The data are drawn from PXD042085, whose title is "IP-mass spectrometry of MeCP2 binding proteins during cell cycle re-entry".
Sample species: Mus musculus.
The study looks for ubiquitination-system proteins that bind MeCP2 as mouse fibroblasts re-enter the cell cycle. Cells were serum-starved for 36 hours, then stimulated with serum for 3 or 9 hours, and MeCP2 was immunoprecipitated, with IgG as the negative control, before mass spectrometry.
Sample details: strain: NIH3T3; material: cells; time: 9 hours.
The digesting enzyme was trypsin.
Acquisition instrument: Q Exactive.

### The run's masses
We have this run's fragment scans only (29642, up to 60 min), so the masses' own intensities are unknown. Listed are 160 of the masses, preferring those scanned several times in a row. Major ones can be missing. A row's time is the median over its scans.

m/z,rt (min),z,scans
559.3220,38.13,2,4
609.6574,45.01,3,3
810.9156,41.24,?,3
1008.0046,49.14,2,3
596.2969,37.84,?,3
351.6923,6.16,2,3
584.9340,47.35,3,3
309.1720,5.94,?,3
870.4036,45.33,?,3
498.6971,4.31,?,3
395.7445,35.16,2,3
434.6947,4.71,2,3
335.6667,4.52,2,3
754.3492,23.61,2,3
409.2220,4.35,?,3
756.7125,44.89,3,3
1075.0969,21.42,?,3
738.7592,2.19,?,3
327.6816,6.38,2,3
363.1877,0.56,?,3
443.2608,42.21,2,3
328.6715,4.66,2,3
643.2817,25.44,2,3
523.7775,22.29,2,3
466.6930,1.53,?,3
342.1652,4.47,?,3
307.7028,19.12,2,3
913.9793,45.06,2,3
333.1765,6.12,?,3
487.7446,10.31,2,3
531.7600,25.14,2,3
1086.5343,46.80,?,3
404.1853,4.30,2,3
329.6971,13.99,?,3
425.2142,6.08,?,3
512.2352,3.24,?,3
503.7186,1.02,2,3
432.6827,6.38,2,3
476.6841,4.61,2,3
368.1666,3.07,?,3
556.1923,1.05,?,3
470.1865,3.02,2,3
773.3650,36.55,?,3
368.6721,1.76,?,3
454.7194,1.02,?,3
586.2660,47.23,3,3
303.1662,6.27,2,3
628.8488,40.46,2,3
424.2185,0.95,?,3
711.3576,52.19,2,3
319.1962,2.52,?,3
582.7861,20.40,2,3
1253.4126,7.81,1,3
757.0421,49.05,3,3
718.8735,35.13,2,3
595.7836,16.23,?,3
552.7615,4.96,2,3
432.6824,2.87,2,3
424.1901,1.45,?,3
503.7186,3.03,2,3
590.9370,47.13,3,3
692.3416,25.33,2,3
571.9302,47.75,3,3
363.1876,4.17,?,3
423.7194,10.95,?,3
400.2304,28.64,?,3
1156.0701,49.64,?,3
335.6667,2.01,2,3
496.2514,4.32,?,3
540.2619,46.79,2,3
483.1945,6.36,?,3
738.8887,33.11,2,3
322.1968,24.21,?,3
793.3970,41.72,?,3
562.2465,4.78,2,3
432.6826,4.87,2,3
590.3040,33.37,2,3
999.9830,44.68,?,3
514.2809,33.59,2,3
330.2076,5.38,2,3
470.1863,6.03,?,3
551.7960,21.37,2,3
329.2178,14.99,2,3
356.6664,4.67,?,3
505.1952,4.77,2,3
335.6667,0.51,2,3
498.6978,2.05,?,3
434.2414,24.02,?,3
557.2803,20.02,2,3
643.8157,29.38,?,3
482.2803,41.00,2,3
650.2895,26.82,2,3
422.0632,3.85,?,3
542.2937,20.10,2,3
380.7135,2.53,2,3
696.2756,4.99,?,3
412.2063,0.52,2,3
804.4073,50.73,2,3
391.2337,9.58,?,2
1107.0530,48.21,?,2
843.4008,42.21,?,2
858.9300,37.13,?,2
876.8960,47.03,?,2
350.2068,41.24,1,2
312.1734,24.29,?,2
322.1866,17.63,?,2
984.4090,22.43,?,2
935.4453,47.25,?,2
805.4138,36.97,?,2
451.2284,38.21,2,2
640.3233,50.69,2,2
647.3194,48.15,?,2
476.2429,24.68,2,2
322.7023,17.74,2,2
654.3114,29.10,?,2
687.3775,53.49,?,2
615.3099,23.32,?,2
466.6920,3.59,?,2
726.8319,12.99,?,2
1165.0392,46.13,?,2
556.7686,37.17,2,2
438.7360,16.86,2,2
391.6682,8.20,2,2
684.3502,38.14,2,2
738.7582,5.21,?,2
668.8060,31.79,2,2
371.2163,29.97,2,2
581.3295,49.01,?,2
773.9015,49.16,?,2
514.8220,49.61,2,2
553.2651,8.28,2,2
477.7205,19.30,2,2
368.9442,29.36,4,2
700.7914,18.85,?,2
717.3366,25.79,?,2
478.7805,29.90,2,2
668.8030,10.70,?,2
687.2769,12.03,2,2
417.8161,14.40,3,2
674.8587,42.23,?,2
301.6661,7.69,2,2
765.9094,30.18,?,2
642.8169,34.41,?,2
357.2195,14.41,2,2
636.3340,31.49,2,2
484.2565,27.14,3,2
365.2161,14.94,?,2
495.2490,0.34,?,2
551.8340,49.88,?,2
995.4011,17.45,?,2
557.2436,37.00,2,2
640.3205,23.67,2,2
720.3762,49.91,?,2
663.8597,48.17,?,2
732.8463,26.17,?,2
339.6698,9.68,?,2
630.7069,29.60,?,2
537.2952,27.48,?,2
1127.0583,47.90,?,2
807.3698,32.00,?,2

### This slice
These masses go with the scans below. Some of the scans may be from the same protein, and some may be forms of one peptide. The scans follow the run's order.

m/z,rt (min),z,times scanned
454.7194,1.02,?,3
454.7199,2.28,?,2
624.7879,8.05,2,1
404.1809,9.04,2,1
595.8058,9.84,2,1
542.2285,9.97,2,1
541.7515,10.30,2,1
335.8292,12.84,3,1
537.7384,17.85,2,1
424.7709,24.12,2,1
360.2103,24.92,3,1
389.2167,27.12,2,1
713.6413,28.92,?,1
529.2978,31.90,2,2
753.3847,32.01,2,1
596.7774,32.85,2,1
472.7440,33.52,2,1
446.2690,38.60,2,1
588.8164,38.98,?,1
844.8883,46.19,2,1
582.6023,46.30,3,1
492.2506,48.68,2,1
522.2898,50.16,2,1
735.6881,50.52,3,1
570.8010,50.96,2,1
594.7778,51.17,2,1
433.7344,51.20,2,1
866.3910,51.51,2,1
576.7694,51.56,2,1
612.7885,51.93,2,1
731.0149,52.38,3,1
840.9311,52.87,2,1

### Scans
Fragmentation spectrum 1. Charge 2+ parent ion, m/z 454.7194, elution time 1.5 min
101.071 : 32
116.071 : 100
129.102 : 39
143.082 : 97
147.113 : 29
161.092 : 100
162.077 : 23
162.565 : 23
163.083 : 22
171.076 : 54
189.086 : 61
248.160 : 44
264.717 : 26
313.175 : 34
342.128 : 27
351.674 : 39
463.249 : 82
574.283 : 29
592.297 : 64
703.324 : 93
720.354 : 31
Matched peaks:
* 101.071 = immonium Q
* 129.102 = y1-18
* 147.113 = y1
* 161.092 = a2
* 171.076 = b2-18
* 189.086 = b2
* 248.160 = y2
* 351.674 = y6-18^2+
* 463.249 = y4
* 574.283 = y5-18
* 592.297 = y5
* 703.324 = y6-17
* 720.354 = y6
Top candidate: STQETNTK 99%
Protein: Nucleolysin TIAR (Tial1, P70318)

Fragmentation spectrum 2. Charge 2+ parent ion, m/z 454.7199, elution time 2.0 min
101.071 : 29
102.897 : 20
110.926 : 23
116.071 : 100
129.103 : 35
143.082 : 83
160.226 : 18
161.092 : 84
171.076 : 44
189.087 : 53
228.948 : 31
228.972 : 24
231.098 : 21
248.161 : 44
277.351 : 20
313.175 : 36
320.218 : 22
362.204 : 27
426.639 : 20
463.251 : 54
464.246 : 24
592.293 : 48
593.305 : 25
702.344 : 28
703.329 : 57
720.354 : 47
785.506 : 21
The same precursor as scan 1. Recurring here: scan 1's b2, y2, y4, y5 and y6.
Matched peaks:
* 101.071 = immonium Q
* 129.103 = y1-18
* 161.092 = a2
* 171.076 = b2-18
* 189.087 = b2
* 231.098 = int. ET
* 248.161 = y2
* 362.204 = y3
* 463.251 = y4
* 592.293 = y5
* 702.344 = y6-18
* 703.329 = y6-17
* 720.354 = y6
Top candidate: STQETNTK 99%
Protein: Nucleolysin TIAR (Tial1, P70318)

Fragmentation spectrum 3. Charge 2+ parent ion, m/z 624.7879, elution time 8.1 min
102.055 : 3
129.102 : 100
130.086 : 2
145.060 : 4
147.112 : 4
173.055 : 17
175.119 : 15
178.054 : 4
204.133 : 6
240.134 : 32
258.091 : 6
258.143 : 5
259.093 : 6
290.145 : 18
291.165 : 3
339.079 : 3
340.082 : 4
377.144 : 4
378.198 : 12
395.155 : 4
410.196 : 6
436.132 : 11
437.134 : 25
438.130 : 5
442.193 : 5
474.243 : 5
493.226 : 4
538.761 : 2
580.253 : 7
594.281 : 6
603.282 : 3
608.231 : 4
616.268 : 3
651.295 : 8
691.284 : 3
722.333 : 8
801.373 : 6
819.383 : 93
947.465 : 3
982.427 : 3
Matched peaks:
* 102.055 = immonium E
* 129.102 = y1-18
* 130.086 = y1-17
* 145.060 = a1
* 147.112 = y1
* 173.055 = b1
* 204.133 = y2
* 240.134 = int. PAA
* 258.143 = int. EK
* 291.165 = y3
* 378.198 = y4
* 410.196 = y9^2+
* 442.193 = int. PAASD
* 474.243 = y10^2+
* 493.226 = y5
* 538.761 = y11^2+
* 580.253 = y6
* 616.268 = p-17^2+
* 651.295 = y7
* 722.333 = y8
* 801.373 = y9-18
* 819.383 = y9
* 947.465 = y10
Top candidate: (+43.01)-EEKPAASDSSGK 90%
Protein: TFG protein (Tfg, Q9Z1A1)

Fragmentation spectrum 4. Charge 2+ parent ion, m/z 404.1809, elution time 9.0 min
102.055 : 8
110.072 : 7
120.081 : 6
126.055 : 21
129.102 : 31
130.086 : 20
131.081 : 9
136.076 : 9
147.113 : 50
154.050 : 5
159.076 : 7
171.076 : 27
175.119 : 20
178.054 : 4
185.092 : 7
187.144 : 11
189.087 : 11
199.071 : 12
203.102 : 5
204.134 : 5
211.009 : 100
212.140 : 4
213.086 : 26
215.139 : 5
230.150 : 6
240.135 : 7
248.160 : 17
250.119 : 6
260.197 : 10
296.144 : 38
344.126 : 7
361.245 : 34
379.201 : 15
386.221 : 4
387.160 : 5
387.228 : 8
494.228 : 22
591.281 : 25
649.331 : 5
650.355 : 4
Matched peaks:
* 102.055 = a1
* 129.102 = y1-18
* 130.086 = y1-17
* 147.113 = y1
* 189.087 = a2
* 199.071 = b2-18
* 230.150 = y2-18
* 248.160 = y2
* 296.144 = y5^2+
* 344.126 = int. PDM
* 379.201 = y3
* 494.228 = y4
* 591.281 = y5
Top candidate: ESPDMTK 99%
Protein: Nucleolysin TIAR (Tial1, P70318)

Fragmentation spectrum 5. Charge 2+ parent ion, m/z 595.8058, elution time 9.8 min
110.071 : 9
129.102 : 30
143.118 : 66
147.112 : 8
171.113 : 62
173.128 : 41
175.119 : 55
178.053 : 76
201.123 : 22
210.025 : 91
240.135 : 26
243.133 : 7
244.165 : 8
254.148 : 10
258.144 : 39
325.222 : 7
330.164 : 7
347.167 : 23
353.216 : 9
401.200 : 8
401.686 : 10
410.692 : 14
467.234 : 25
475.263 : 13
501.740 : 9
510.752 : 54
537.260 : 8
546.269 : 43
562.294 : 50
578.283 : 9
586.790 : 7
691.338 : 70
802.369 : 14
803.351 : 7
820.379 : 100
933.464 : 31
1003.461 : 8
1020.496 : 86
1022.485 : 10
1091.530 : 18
Matched peaks:
* 143.118 = a2
* 171.113 = b2
* 173.128 = int. SL-28
* 175.119 = y1
* 201.123 = int. SL
* 240.135 = b3-18
* 243.133 = int. LE
* 258.144 = b3
* 330.164 = int. SLE
* 347.167 = y3
* 353.216 = b4-18
* 401.200 = int. ASLE
* 401.686 = y7-18^2+
* 410.692 = y7^2+
* 467.234 = y8^2+
* 475.263 = y4
* 510.752 = y9^2+
* 537.260 = y10-18^2+
* 546.269 = y10^2+
* 562.294 = y5
* 691.338 = y6
* 802.369 = y7-18
* 803.351 = y7-17
* 820.379 = y7
* 933.464 = y8
* 1003.461 = y9-17
* 1020.496 = y9
* 1091.530 = y10
Top candidate: VASLEESKGDR 99%
Protein: Cytoskeleton-associated protein 4 (Ckap4, Q8BMK4)

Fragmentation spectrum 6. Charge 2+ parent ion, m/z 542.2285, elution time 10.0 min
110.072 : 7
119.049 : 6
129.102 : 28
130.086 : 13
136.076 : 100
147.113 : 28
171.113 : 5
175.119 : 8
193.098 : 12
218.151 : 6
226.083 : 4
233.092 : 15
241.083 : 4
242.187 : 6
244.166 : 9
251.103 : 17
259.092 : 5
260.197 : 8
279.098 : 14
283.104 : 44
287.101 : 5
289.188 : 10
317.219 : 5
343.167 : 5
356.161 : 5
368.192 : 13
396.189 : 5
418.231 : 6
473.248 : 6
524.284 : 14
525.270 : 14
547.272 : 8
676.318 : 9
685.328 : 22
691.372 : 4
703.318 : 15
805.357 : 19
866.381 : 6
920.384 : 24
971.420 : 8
Matched peaks:
* 129.102 = y1-18
* 130.086 = y1-17
* 136.076 = immonium Y
* 147.113 = y1
* 218.151 = y2
* 241.083 = int. EE-18
* 251.103 = a2
* 259.092 = int. EE
* 279.098 = b2
* 289.188 = y3
* 418.231 = y4
* 547.272 = y5
* 676.318 = y6
* 805.357 = y7
* 920.384 = y8
Top candidate: YDEEEEAAK 99%
Protein: Glycogen [starch] synthase, muscle (Gys1, Q9Z1E4)

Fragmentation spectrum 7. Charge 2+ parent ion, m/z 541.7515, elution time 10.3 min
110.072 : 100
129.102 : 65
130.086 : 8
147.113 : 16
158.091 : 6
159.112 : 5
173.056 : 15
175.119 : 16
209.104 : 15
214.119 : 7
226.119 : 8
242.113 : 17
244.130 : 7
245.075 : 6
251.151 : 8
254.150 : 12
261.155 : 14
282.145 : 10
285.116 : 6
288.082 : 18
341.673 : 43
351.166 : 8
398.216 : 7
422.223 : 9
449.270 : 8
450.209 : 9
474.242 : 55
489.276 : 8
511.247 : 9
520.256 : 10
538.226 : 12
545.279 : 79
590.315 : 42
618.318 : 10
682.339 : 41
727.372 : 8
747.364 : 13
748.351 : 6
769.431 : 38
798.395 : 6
Matched peaks:
* 110.072 = immonium H
* 158.091 = y1-17
* 173.056 = b1
* 175.119 = y1
* 209.104 = int. HA
* 251.151 = int. IH
* 288.082 = b2
* 341.673 = y8^2+
* 398.216 = y9^2+
* 474.242 = y6
* 538.226 = b4
* 545.279 = y7
* 682.339 = y8
Top candidate: (+43.01)-EDIHAGGGGAR 90%
Protein: Heterogeneous nuclear ribonucleoprotein A0 (Hnrnpa0, Q9CX86)

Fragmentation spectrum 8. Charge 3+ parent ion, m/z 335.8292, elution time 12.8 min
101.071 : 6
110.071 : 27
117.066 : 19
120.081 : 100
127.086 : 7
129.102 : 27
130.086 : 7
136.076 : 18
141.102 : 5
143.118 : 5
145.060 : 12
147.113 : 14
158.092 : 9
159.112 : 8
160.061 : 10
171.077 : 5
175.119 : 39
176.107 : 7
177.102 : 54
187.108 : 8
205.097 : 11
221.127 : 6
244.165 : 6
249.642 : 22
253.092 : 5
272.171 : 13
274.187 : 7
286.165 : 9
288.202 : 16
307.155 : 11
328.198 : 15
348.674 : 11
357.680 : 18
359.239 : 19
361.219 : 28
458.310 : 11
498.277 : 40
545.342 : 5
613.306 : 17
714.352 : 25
Matched peaks:
* 110.071 = immonium H
* 117.066 = a2
* 120.081 = immonium F
* 145.060 = b2
* 158.092 = y1-17
* 159.112 = int. SV-28
* 175.119 = y1
* 177.102 = int. GF-28
* 187.108 = int. SV
* 205.097 = int. GF
* 249.642 = y4^2+
* 253.092 = int. DH
* 274.187 = y2
* 307.155 = y5^2+
* 348.674 = y6-18^2+
* 357.680 = y6^2+
* 361.219 = y3
* 498.277 = y4
* 613.306 = y5
* 714.352 = y6
Top candidate: SGFTDHSVR 99%
Protein: 5'-3' exoribonuclease 1 (Xrn1, P97789)

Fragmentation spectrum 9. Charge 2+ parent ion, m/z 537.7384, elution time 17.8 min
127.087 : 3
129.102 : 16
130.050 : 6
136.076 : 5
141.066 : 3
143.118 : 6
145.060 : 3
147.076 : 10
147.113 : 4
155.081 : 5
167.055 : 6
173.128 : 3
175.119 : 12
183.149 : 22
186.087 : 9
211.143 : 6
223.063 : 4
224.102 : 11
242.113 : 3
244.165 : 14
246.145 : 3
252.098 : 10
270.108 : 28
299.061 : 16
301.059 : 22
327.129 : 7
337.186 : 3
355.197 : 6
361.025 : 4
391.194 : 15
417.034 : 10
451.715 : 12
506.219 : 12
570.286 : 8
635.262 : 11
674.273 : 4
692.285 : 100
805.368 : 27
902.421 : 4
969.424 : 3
Matched peaks:
* 127.087 = int. GP-28
* 145.060 = a2
* 155.081 = int. GP
* 175.119 = y1
* 183.149 = int. PL-28
* 211.143 = int. PL
* 242.113 = a3
* 252.098 = b3-18
* 270.108 = b3
* 391.194 = y3
* 451.715 = y8^2+
* 506.219 = y4
* 635.262 = y5
* 674.273 = y6-18
* 692.285 = y6
* 805.368 = y7
* 902.421 = y8
Top candidate: DGPLGEDSER 99%
Protein: Glycogen [starch] synthase, muscle (Gys1, Q9Z1E4)

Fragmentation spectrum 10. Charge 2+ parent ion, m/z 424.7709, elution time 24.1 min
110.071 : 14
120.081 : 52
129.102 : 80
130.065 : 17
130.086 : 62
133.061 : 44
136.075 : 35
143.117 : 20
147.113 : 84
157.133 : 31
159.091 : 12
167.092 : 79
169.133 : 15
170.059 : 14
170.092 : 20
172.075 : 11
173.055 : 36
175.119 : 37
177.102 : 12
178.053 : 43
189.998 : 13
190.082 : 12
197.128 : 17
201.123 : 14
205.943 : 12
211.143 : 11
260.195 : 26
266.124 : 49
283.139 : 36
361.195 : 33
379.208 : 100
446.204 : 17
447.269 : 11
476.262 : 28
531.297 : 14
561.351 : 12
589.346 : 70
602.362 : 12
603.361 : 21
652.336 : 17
Matched peaks:
* 110.071 = immonium H
* 129.102 = y1-18
* 130.086 = y1-17
* 147.113 = y1
* 157.133 = a2
* 260.195 = y2
* 266.124 = int. AGH
* 361.195 = b4-18
* 379.208 = b4
* 476.262 = b5
* 561.351 = a6
* 589.346 = b6
Top candidate: LAGHPLLK 90%
Protein: Serum response factor-binding protein 1 (Srfbp1, Q9CZ91)

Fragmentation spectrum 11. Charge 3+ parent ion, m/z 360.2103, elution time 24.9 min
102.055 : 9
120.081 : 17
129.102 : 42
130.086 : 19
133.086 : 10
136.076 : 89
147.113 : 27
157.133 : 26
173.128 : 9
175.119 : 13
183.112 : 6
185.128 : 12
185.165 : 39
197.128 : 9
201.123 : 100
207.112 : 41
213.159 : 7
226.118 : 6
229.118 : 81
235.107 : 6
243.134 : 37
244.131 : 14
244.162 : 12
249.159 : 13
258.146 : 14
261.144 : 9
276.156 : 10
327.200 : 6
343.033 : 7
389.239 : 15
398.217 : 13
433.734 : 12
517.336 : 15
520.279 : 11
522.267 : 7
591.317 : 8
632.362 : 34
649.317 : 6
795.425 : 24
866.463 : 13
Matched peaks:
* 102.055 = immonium E
* 129.102 = y1-18
* 130.086 = y1-17
* 136.076 = immonium Y
* 147.113 = y1
* 185.165 = a2
* 213.159 = b2
* 258.146 = y2-18
* 276.156 = y2
* 389.239 = y3
* 398.217 = y6^2+
* 433.734 = y7^2+
* 517.336 = y4
* 520.279 = int. YDKL
* 632.362 = y5
* 795.425 = y6
* 866.463 = y7
Top candidate: VLAYDKLEK 99%
Protein: Myosin-10 (Myh10, Q61879)

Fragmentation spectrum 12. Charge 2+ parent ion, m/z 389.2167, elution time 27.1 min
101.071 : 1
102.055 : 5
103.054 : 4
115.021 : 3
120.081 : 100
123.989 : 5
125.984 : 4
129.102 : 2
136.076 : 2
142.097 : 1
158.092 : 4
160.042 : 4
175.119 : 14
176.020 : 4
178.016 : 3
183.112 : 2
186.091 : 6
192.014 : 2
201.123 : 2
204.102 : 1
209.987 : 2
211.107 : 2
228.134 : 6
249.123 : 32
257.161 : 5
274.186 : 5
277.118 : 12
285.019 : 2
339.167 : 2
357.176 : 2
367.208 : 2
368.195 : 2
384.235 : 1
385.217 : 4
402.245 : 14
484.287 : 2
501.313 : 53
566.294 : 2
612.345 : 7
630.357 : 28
Matched peaks: no assignments
Top candidate: no confident match

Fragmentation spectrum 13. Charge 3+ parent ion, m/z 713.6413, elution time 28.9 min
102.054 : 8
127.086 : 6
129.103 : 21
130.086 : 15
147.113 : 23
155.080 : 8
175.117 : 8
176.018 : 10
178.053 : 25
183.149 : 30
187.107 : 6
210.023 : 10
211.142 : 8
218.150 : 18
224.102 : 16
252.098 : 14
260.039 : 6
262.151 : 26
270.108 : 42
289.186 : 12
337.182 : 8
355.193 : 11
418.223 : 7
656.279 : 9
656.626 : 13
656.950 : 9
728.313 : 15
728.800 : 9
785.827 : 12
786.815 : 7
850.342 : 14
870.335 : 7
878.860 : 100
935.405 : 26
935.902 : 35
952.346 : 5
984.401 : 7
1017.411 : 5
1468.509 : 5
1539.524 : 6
Against scan 6, this peptide measures about 1055.46 Da heavier. Shared peaks include that scan's y1, y2 and y3.
Matched peaks:
* 102.054 = immonium E
* 127.086 = int. GP-28
* 129.103 = y1-18
* 130.086 = y1-17
* 147.113 = y1
* 155.080 = int. GP
* 183.149 = int. PL-28
* 211.142 = int. PL
* 218.150 = y2
* 252.098 = b3-18
* 270.108 = b3
* 289.186 = y3
* 728.313 = y12^2+
* 785.827 = y13^2+
* 850.342 = y14^2+
* 878.860 = y15^2+
* 935.405 = y16^2+
* 935.902 = y16^2+ M+1
Top candidate: DGPLGEDSERYDEEEEAAK 99%
Protein: Glycogen [starch] synthase, muscle (Gys1, Q9Z1E4)

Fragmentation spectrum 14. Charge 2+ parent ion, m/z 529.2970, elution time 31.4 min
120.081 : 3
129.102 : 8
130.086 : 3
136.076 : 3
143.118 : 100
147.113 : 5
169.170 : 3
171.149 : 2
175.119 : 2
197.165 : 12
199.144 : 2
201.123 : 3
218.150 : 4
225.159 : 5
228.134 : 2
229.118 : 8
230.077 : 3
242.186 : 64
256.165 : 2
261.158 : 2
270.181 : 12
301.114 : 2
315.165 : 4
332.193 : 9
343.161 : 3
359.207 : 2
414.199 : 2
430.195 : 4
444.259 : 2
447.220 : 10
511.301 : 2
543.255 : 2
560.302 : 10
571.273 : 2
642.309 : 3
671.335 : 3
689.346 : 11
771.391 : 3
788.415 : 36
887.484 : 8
Matched peaks:
* 129.102 = y1-18
* 130.086 = y1-17
* 143.118 = a1
* 147.113 = y1
* 171.149 = int. VV-28
* 199.144 = int. VV
* 201.123 = y2-17
* 218.150 = y2
* 229.118 = int. VE
* 230.077 = int. DN
* 242.186 = a2
* 270.181 = b2
* 301.114 = int. DNA
* 315.165 = y3-17
* 332.193 = y3
* 343.161 = int. IDN
* 414.199 = int. IDNA
* 430.195 = y4-17
* 447.220 = y4
* 560.302 = y5
* 671.335 = y6-18
* 689.346 = y6
* 771.391 = y7-17
* 788.415 = y7
* 887.484 = y8
Top candidate: (+57.02)-LVVEIDNAK 90%

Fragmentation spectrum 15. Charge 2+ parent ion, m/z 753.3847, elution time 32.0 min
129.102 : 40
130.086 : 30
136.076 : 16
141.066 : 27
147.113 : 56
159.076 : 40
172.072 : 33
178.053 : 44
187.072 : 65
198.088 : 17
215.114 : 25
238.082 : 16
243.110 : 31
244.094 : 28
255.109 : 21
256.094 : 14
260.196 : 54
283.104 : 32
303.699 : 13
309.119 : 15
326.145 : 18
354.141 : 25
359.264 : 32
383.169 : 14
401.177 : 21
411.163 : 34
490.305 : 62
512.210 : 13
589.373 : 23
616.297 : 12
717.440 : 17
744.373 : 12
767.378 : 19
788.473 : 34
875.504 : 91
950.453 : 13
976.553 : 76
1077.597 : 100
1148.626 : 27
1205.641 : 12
Matched peaks:
* 129.102 = y1-18
* 130.086 = y1-17
* 147.113 = y1
* 159.076 = a2
* 172.072 = int. GGG
* 187.072 = b2
* 243.110 = int. GGGA
* 244.094 = b3
* 260.196 = y2
* 283.104 = b4-18
* 359.264 = y3
* 411.163 = b6-18
* 490.305 = y4
* 512.210 = b7-18
* 589.373 = y5
* 717.440 = y6
* 744.373 = p-18^2+
* 788.473 = y7
* 875.504 = y8
* 976.553 = y9
* 1077.597 = y10
* 1148.626 = y11
* 1205.641 = y12
Top candidate: GEGGGATTSAQVMVIK 99%
Protein: Methyl-CpG-binding protein 2 (Mecp2, Q9Z2D6)

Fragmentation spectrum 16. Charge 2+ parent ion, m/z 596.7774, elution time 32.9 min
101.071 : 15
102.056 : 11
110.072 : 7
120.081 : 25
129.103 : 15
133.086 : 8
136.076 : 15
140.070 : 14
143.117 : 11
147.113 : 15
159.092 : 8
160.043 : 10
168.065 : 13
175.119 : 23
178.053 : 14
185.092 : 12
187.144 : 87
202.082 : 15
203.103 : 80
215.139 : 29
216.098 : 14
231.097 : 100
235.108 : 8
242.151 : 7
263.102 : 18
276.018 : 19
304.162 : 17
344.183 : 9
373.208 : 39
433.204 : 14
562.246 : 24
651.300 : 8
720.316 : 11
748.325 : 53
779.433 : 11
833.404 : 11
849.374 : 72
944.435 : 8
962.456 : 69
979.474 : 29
Matched peaks:
* 102.056 = immonium E
* 159.092 = immonium W
* 175.119 = y1
* 187.144 = int. LT-28
* 203.103 = a2
* 215.139 = int. LT
* 231.097 = b2
* 304.162 = y2
* 344.183 = b3
* 433.204 = y3
* 562.246 = y4
* 748.325 = y5
* 849.374 = y6
* 962.456 = y7
Top candidate: TELTWEEER 99%
Protein: Small ribosomal subunit protein mS27 (Mrps27, Q8BK72)

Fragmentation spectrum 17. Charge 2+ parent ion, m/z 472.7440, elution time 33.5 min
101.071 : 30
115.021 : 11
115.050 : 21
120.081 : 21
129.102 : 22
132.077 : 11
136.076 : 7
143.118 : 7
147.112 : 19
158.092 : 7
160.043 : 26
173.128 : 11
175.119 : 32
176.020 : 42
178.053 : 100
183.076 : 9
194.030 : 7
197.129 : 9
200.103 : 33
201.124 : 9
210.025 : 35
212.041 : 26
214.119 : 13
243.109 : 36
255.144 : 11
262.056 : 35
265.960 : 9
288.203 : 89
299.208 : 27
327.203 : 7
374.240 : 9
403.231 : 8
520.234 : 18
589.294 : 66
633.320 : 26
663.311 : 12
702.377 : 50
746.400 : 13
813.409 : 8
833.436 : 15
Matched peaks:
* 101.071 = immonium Q
* 115.050 = b1
* 158.092 = y1-17
* 175.119 = y1
* 243.109 = b2
* 288.203 = y2
* 403.231 = y3
* 589.294 = y5
* 702.377 = y6
* 813.409 = y7-17
Top candidate: (+43.01)-AQLGEDIR 90%
Protein: TFG protein (Tfg, Q9Z1A1)

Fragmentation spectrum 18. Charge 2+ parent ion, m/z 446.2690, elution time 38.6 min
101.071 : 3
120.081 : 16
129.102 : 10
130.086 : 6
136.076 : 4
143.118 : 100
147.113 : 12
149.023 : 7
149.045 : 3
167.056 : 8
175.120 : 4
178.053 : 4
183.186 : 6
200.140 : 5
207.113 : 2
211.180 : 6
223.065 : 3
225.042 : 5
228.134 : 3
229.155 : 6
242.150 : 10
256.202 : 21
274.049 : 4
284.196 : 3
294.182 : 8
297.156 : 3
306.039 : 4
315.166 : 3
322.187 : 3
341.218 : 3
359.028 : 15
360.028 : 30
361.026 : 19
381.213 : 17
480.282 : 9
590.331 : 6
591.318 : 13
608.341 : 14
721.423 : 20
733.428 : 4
Matched peaks:
* 101.071 = immonium Q
* 120.081 = immonium F
* 129.102 = y1-18
* 130.086 = y1-17
* 143.118 = a1
* 147.113 = y1
* 200.140 = int. QV-28
* 228.134 = int. QV
* 242.150 = int. LQ
* 256.202 = a2
* 284.196 = b2
* 294.182 = y2
* 297.156 = int. QVS-18
* 315.166 = int. QVS
* 341.218 = int. LQV
* 381.213 = y3
* 480.282 = y4
* 590.331 = y5-18
* 591.318 = y5-17
* 608.341 = y5
* 721.423 = y6
Top candidate: (+57.02)-ILQVSFK 85%
Protein: ELAV-like protein 1 (Elavl1, P70372)

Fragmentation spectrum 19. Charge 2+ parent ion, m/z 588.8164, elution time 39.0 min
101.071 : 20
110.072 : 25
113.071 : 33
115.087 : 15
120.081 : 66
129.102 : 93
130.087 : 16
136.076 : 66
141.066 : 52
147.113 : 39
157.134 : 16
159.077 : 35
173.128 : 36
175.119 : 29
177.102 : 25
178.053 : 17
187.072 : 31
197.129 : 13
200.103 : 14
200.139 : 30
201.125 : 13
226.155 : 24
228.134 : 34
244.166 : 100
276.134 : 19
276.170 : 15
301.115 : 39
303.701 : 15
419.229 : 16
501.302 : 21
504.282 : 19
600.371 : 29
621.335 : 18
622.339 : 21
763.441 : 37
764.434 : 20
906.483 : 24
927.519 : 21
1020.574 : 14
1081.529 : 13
Matched peaks:
* 129.102 = y1-18
* 130.087 = y1-17
* 136.076 = immonium Y
* 147.113 = y1
* 159.077 = a2
* 187.072 = b2
* 226.155 = y2-18
* 244.166 = y2
* 301.115 = b3
* 501.302 = y5
* 600.371 = y6
* 763.441 = y7
Top candidate: DANLYVSGLPK 98%
Protein: ELAV-like protein 2 (Elavl2, Q60899) (or a close relative)

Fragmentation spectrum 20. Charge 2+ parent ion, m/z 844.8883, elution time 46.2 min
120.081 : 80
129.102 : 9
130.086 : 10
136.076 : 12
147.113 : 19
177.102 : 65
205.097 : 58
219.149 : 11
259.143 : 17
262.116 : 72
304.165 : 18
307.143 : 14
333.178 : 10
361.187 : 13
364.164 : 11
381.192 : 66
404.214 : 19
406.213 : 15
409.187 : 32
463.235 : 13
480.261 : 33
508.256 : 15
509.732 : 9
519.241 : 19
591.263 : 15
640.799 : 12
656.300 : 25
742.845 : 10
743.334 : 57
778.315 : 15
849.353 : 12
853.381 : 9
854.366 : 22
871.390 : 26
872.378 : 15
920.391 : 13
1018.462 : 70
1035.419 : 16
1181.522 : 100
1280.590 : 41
Matched peaks:
* 120.081 = immonium F
* 129.102 = y1-18
* 130.086 = y1-17
* 136.076 = immonium Y
* 147.113 = y1
* 177.102 = a2
* 205.097 = b2
* 262.116 = b3
* 304.165 = int. GFV
* 333.178 = y3
* 381.192 = a4
* 404.214 = y4
* 409.187 = b4
* 480.261 = a5
* 508.256 = b5
* 509.732 = y9^2+
* 519.241 = y5
* 591.263 = y10^2+
* 640.799 = y11^2+
* 656.300 = y6
* 742.845 = y13^2+
* 743.334 = y7
* 853.381 = y8-18
* 854.366 = y8-17
* 871.390 = y8
* 1018.462 = y9
* 1181.522 = y10
* 1280.590 = y11
Top candidate: GFGFVYFQSHDAADK 99%
Protein: Heterogeneous nuclear ribonucleoprotein A0 (Hnrnpa0, Q9CX86)

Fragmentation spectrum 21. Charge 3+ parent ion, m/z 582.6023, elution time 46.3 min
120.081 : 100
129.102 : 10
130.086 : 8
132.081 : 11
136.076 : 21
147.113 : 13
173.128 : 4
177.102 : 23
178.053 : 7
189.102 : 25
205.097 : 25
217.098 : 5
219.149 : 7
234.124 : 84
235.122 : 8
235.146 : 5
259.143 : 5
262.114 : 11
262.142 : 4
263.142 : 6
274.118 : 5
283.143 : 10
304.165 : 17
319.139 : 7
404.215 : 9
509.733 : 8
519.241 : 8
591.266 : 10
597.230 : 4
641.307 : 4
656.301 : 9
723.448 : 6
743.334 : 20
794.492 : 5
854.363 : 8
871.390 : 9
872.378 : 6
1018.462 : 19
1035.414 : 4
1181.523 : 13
Against scan 20, the neutral mass is about 57.02 Da heavier. The peaks in common include scan 20's y5, y6, y7, y8, y9, y9^2+, y10 and y10^2+. Shifted by that mass: scan 20's b3 to 319.139.
Matched peaks:
* 120.081 = immonium F
* 129.102 = y1-18
* 130.086 = y1-17
* 136.076 = immonium Y
* 147.113 = y1
* 177.102 = int. FG-28
* 205.097 = int. FG
* 234.124 = a2
* 262.142 = y2
* 304.165 = int. GFV
* 319.139 = b3
* 404.215 = y4
* 509.733 = y9^2+
* 519.241 = y5
* 591.266 = y10^2+
* 656.301 = y6
* 743.334 = y7
* 854.363 = y8-17
* 871.390 = y8
* 1018.462 = y9
* 1181.523 = y10
Top candidate: (+57.02)-GFGFVYFQSHDAADK 55%
Protein: Heterogeneous nuclear ribonucleoprotein A0 (Hnrnpa0, Q9CX86), if the peptide is right

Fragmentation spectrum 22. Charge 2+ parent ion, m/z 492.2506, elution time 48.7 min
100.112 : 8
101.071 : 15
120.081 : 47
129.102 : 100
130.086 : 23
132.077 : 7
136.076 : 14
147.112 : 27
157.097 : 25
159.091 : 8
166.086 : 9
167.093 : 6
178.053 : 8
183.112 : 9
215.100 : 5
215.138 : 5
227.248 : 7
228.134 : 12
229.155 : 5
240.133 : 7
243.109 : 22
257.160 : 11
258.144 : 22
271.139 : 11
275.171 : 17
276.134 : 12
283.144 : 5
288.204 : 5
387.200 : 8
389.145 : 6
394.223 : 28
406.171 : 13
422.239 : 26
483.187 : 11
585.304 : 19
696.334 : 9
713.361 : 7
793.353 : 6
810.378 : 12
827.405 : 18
Matched peaks:
* 101.071 = immonium Q
* 120.081 = immonium F
* 129.102 = a1
* 130.086 = y1-17
* 136.076 = immonium Y
* 147.112 = y1
* 157.097 = b1
* 243.109 = int. NQ
* 257.160 = y2-18
* 258.144 = y2-17
* 271.139 = b2
* 275.171 = y2
* 276.134 = int. FQ
* 406.171 = int. NQY
* 422.239 = y3
* 585.304 = y4
* 696.334 = y5-17
* 713.361 = y5
* 810.378 = y6-17
* 827.405 = y6
Top candidate: (+43.01)-LNQYFQK 90%
Protein: ATP-dependent RNA helicase A (Dhx9, O70133)

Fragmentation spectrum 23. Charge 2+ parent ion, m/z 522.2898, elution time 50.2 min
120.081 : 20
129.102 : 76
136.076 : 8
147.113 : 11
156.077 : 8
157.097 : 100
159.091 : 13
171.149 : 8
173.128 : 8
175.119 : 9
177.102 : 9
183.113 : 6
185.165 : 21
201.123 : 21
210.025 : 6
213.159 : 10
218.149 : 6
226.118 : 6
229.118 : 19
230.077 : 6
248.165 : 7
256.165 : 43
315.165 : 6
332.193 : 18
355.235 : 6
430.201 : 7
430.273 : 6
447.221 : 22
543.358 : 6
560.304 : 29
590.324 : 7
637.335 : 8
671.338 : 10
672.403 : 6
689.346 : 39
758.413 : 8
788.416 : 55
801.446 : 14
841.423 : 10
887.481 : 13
Relative to scan 14, the neutral mass is about 14.01 Da lighter. The peaks in common include that scan's y1, y2, y3, y4, y5, y6, y7 and y8. Moved by the same mass: that scan's b2 to 256.165.
Matched peaks:
* 129.102 = a1
* 147.113 = y1
* 157.097 = b1
* 201.123 = y2-17
* 218.149 = y2
* 229.118 = int. VE
* 230.077 = int. DN
* 256.165 = b2
* 315.165 = y3-17
* 332.193 = y3
* 355.235 = b3
* 447.221 = y4
* 560.304 = y5
* 671.338 = y6-18
* 689.346 = y6
* 788.416 = y7
* 887.481 = y8
Top candidate: (+43.01)-LVVEIDNAK 90%

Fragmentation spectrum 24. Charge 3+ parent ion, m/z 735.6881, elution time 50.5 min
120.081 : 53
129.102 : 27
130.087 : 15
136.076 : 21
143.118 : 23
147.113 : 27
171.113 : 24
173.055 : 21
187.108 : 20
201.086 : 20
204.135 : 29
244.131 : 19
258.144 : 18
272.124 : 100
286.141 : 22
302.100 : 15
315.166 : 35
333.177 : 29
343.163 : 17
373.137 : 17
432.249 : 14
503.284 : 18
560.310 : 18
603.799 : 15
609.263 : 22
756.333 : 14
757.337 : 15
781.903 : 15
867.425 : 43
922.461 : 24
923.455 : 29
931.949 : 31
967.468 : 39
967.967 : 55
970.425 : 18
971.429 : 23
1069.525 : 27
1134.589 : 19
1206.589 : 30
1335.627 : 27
Matched peaks:
* 120.081 = immonium F
* 129.102 = y1-18
* 130.087 = y1-17
* 143.118 = int. VA-28
* 147.113 = y1
* 171.113 = int. VA
* 173.055 = b2
* 201.086 = int. AE
* 244.131 = a3
* 258.144 = int. VE(+57.02)-28
* 272.124 = b3
* 286.141 = int. VE(+57.02)
* 302.100 = int. EGD
* 315.166 = y2-18
* 333.177 = y2
* 343.163 = b4
* 373.137 = int. AEGD
* 432.249 = y3
* 503.284 = y4
* 560.310 = y5
* 603.799 = y10^2+
* 757.337 = b8
* 867.425 = y15^2+
* 922.461 = y8
* 931.949 = y16^2+
* 967.468 = y17^2+
* 967.967 = y17^2+ M+1
* 1069.525 = y9
* 1206.589 = y10
* 1335.627 = y11
Top candidate: GDVAEGDLIEHFSQFGAVE(+57.02)K 70%
Protein: Heterogeneous nuclear ribonucleoprotein A0 (Hnrnpa0, Q9CX86), if the peptide is right

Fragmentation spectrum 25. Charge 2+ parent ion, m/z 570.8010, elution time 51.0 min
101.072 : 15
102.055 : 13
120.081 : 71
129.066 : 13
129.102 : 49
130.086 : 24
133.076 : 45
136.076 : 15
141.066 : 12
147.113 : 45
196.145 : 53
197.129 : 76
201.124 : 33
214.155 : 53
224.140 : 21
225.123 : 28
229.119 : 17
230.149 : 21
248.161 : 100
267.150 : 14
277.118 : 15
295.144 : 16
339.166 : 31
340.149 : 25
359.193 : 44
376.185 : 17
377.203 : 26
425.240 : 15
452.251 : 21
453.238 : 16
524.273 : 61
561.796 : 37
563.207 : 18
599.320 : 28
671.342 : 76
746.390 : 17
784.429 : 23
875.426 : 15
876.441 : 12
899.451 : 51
Matched peaks: no assignments
Top candidate: unknown

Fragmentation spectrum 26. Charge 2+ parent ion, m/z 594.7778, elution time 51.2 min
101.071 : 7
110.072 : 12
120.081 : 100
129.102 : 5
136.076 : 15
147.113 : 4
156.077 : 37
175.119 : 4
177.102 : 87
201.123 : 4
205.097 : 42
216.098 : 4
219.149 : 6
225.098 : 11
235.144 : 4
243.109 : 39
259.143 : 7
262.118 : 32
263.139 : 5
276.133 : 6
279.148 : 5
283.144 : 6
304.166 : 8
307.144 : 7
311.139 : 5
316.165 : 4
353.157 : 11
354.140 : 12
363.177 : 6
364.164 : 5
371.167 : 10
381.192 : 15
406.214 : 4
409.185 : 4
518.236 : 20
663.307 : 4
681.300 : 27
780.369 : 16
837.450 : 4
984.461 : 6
Relative to scan 20, this peptide measures about 500.22 Da lighter. Shared peaks include scan 20's b2, b3 and b4. Moved by the same mass: scan 20's y6 to 156.077 (y1 here), y7 to 243.109 (y2 here), y8 to 371.167 (y3 here), y9 to 518.236 (y4 here), y10 to 681.300 (y5 here).
Matched peaks:
* 101.071 = immonium Q
* 110.072 = immonium H
* 120.081 = immonium F
* 136.076 = immonium Y
* 156.077 = y1
* 177.102 = a2
* 205.097 = b2
* 216.098 = int. QS
* 225.098 = y2-18
* 235.144 = int. VY-28
* 243.109 = y2
* 262.118 = b3
* 263.139 = int. VY
* 276.133 = int. FQ
* 283.144 = int. YF-28
* 304.166 = int. GFV
* 311.139 = int. YF
* 353.157 = y3-18
* 354.140 = y3-17
* 371.167 = y3
* 381.192 = a4
* 409.185 = b4
* 518.236 = y4
* 681.300 = y5
* 780.369 = y6
* 984.461 = y8
Top candidate: GFGFVYFQSH 99%
Protein: Heterogeneous nuclear ribonucleoprotein A0 (Hnrnpa0, Q9CX86)

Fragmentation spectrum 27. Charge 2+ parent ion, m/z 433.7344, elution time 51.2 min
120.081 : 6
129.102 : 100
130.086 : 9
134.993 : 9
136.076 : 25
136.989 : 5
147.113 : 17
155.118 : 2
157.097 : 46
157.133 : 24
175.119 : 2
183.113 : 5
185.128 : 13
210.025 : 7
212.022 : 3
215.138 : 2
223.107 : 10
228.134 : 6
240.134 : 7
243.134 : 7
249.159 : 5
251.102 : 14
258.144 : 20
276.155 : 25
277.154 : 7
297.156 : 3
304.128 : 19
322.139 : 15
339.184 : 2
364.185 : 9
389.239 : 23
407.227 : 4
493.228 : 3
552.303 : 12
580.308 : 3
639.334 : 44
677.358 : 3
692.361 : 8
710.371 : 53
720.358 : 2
Matched peaks:
* 129.102 = a1
* 130.086 = y1-17
* 136.076 = immonium Y
* 147.113 = y1
* 157.097 = b1
* 215.138 = int. LE-28
* 223.107 = int. SY-28
* 228.134 = b2
* 243.134 = int. LE
* 249.159 = int. YL-28
* 251.102 = int. SY
* 258.144 = y2-18
* 276.155 = y2
* 277.154 = int. YL
* 297.156 = b3-18
* 304.128 = int. ASY-18
* 322.139 = int. ASY
* 364.185 = int. SYL
* 389.239 = y3
* 493.228 = int. SYLE
* 552.303 = y4
* 639.334 = y5
* 692.361 = y6-18
* 710.371 = y6
* 720.358 = b6
Top candidate: (+43.01)-LASYLEK 85%

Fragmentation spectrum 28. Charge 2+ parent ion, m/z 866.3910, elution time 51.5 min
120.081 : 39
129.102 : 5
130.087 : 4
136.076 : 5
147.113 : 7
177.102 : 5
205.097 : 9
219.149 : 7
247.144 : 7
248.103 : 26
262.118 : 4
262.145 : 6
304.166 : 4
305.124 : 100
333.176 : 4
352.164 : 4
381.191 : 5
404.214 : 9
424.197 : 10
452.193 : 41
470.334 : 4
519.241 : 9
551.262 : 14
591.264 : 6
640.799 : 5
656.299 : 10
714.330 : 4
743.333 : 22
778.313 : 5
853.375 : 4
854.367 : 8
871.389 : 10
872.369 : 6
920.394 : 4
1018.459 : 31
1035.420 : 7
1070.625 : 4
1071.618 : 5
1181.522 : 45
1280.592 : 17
Relative to scan 20, the neutral mass is about 43.01 Da heavier. The peaks in common include that scan's y6, y7, y8, y9, y10, y10^2+, y11 and y11^2+. Moved by the same mass: that scan's b2 to 248.103, b3 to 305.124, b4 to 452.193, b5 to 551.262.
Matched peaks:
* 120.081 = immonium F
* 129.102 = y1-18
* 130.087 = y1-17
* 136.076 = immonium Y
* 147.113 = y1
* 177.102 = int. FG-28
* 205.097 = int. FG
* 219.149 = int. FV-28
* 247.144 = int. FV
* 248.103 = b2
* 304.166 = int. GFV
* 305.124 = b3
* 333.176 = y3
* 352.164 = int. FGF
* 404.214 = y4
* 424.197 = a4
* 452.193 = b4
* 519.241 = y5
* 551.262 = b5
* 591.264 = y10^2+
* 640.799 = y11^2+
* 656.299 = y6
* 714.330 = b6
* 743.333 = y7
* 853.375 = y8-18
* 854.367 = y8-17
* 871.389 = y8
* 1018.459 = y9
* 1181.522 = y10
* 1280.592 = y11
Top candidate: (+43.01)-GFGFVYFQSHDAADK 90%
Protein: Heterogeneous nuclear ribonucleoprotein A0 (Hnrnpa0, Q9CX86)

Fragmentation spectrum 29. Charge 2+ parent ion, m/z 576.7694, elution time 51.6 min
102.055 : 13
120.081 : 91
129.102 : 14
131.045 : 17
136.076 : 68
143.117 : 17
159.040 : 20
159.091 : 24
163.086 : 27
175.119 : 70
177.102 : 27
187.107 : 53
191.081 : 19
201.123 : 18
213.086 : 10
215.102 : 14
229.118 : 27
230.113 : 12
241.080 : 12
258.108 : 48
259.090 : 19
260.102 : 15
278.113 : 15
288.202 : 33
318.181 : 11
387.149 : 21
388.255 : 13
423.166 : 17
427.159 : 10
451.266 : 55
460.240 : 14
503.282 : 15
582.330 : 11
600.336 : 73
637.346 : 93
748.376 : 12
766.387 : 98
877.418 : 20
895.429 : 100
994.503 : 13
Matched peaks:
* 102.055 = a1
* 175.119 = y1
* 230.113 = a2
* 241.080 = b2-17
* 258.108 = b2
* 387.149 = b3
* 637.346 = y5
* 748.376 = y6-18
* 766.387 = y6
* 877.418 = y7-18
* 895.429 = y7
Top candidate: EQEEEHPVR 65%
Protein: Bifunctional apoptosis regulator (Bfar, Q8R079), if the peptide is right

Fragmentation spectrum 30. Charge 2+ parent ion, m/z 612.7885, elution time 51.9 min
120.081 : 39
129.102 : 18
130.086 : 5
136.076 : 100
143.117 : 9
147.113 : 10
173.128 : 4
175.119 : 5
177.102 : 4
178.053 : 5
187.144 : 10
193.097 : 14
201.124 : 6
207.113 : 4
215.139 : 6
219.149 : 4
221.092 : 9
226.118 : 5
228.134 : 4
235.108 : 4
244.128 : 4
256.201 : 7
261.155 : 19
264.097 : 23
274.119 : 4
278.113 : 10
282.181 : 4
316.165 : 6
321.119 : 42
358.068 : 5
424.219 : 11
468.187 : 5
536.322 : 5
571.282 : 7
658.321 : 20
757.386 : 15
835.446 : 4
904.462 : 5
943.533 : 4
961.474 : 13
Matched peaks:
* 120.081 = immonium F
* 129.102 = y1-18
* 130.086 = y1-17
* 136.076 = immonium Y
* 147.113 = y1
* 193.097 = int. YG-28
* 207.113 = int. SF-28
* 221.092 = int. YG
* 235.108 = int. SF
* 244.128 = y2-17
* 261.155 = y2
* 264.097 = b2
* 278.113 = int. YN
* 321.119 = b3
* 424.219 = y3
* 468.187 = b4
* 571.282 = y4
* 658.321 = y5
* 757.386 = y6
* 904.462 = y7
* 961.474 = y8
Top candidate: (+43.01)-GYGFVSFYNK 85%
Protein: Nucleolysin TIAR (Tial1, P70318)

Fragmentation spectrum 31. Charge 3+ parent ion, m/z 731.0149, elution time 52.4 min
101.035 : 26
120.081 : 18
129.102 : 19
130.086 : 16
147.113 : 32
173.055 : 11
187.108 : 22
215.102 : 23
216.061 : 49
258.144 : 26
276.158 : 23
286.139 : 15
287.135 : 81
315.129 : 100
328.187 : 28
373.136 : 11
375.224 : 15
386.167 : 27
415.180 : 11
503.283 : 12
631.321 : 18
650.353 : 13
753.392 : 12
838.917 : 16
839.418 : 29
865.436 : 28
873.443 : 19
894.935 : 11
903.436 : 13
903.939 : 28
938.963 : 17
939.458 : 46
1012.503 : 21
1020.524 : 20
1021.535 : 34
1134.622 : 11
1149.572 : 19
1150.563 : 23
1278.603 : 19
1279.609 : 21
Matched peaks:
* 101.035 = b1
* 120.081 = immonium F
* 129.102 = y1-18
* 130.086 = y1-17
* 147.113 = y1
* 173.055 = int. GD
* 187.108 = int. DV-28
* 215.102 = int. DV
* 216.061 = b2
* 258.144 = y2-18
* 276.158 = y2
* 286.139 = int. DVA
* 287.135 = a3
* 315.129 = b3
* 373.136 = int. AEGD
* 375.224 = y3
* 386.167 = b4
* 415.180 = int. DVAE
* 503.283 = y5
* 650.353 = y6
* 838.917 = y15^2+
* 839.418 = y15^2+ M+1
* 865.436 = y8
* 894.935 = y16-17^2+
* 903.436 = y16^2+
* 938.963 = y17^2+
* 1012.503 = y9
* 1149.572 = y10
* 1278.603 = y11
* 1279.609 = y11 M+1
Top candidate: (+43.01)-GDVAEGDLIEHFSQFGAVEK 90%
Protein: Heterogeneous nuclear ribonucleoprotein A0 (Hnrnpa0, Q9CX86)

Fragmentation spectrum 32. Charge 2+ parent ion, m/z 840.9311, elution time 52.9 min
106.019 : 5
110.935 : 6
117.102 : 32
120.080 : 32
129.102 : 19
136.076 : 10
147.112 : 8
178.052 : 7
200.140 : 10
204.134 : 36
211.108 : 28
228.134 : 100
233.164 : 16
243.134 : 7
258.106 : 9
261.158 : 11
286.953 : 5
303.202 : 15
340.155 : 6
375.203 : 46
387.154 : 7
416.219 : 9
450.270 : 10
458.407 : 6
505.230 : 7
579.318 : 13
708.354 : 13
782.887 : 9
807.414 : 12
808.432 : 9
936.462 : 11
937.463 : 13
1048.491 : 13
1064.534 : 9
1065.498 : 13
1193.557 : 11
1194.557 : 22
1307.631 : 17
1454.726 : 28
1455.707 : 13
Matched peaks:
* 120.080 = immonium F
* 129.102 = y1-18
* 147.112 = y1
* 200.140 = a2
* 204.134 = y2
* 211.108 = b2-17
* 228.134 = b2
* 233.164 = int. FL-28
* 243.134 = int. LE
* 258.106 = int. EQ
* 261.158 = int. FL
* 303.202 = y3
* 375.203 = b3
* 450.270 = y4
* 505.230 = int. VEEF
* 579.318 = y5
* 708.354 = y6
* 782.887 = y13-17^2+
* 807.414 = y7
* 936.462 = y8
* 937.463 = y8 M+1
* 1064.534 = y9
* 1193.557 = y10
Top candidate: VQFLEQEVEEFVGK 99%
Protein: BAG family molecular chaperone regulator 4 (Bag4, Q8CI61)

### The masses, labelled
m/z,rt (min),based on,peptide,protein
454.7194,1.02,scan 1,STQETNTK,Tial1
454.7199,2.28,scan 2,STQETNTK,Tial1
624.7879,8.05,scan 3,(+43.01)-EEKPAASDSSGK,Tfg
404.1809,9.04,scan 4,ESPDMTK,Tial1
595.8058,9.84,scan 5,VASLEESKGDR,Ckap4
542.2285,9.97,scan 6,YDEEEEAAK,Gys1
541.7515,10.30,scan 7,(+43.01)-EDIHAGGGGAR,Hnrnpa0
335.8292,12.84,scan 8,SGFTDHSVR,Xrn1
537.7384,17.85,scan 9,DGPLGEDSER,Gys1
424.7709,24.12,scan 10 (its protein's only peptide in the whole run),LAGHPLLK,Srfbp1 (rests on one peptide)
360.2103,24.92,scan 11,VLAYDKLEK,Myh10
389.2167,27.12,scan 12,unassigned,-
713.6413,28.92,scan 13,DGPLGEDSERYDEEEEAAK,Gys1
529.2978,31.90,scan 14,(+57.02)-LVVEIDNAK,-
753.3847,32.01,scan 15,GEGGGATTSAQVMVIK,Mecp2
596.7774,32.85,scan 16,TELTWEEER,Mrps27
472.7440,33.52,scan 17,(+43.01)-AQLGEDIR,Tfg
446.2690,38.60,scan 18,(+57.02)-ILQVSFK,Elavl1
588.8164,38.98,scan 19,DANLYVSGLPK,Elavl2 (or a close relative)
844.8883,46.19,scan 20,GFGFVYFQSHDAADK,Hnrnpa0
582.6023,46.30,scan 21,(+57.02)-GFGFVYFQSHDAADK (uncertain),"Hnrnpa0, if the peptide is right"
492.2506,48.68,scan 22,(+43.01)-LNQYFQK,Dhx9
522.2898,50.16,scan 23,(+43.01)-LVVEIDNAK,-
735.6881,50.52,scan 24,GDVAEGDLIEHFSQFGAVE(+57.02)K (uncertain),"Hnrnpa0, if the peptide is right"
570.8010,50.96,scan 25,unassigned,-
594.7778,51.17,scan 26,GFGFVYFQSH,Hnrnpa0
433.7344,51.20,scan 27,(+43.01)-LASYLEK,-
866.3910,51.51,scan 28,(+43.01)-GFGFVYFQSHDAADK,Hnrnpa0
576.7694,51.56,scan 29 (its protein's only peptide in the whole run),EQEEEHPVR (uncertain),"Bfar, if the peptide is right (rests on one peptide)"
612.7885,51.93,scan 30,(+43.01)-GYGFVSFYNK,Tial1
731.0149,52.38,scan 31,(+43.01)-GDVAEGDLIEHFSQFGAVEK,Hnrnpa0
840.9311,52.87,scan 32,VQFLEQEVEEFVGK,Bag4

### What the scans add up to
- Scans 1, 2, 4 and 30: 3 peptides of Nucleolysin TIAR (Tial1, P70318). These scans cover residues 156-165, 199-206 and 294-300 of its 392 residues.
- Scans 3 and 17: 2 peptides of TFG protein (Tfg, Q9Z1A1). These scans cover residues 15-22 and 145-156 of its 397 residues.
- Scans 6, 9 and 13: 3 peptides of Glycogen [starch] synthase, muscle (Gys1, Q9Z1E4). These scans cover residues 665-683 of its 738 residues.
- Scans 7, 20, 26, 28 and 31: 4 peptides of Heterogeneous nuclear ribonucleoprotein A0 (Hnrnpa0, Q9CX86). These scans cover residues 107-126, 140-154 and 177-187 of its 305 residues. Scans 21 and 24 may belong here too.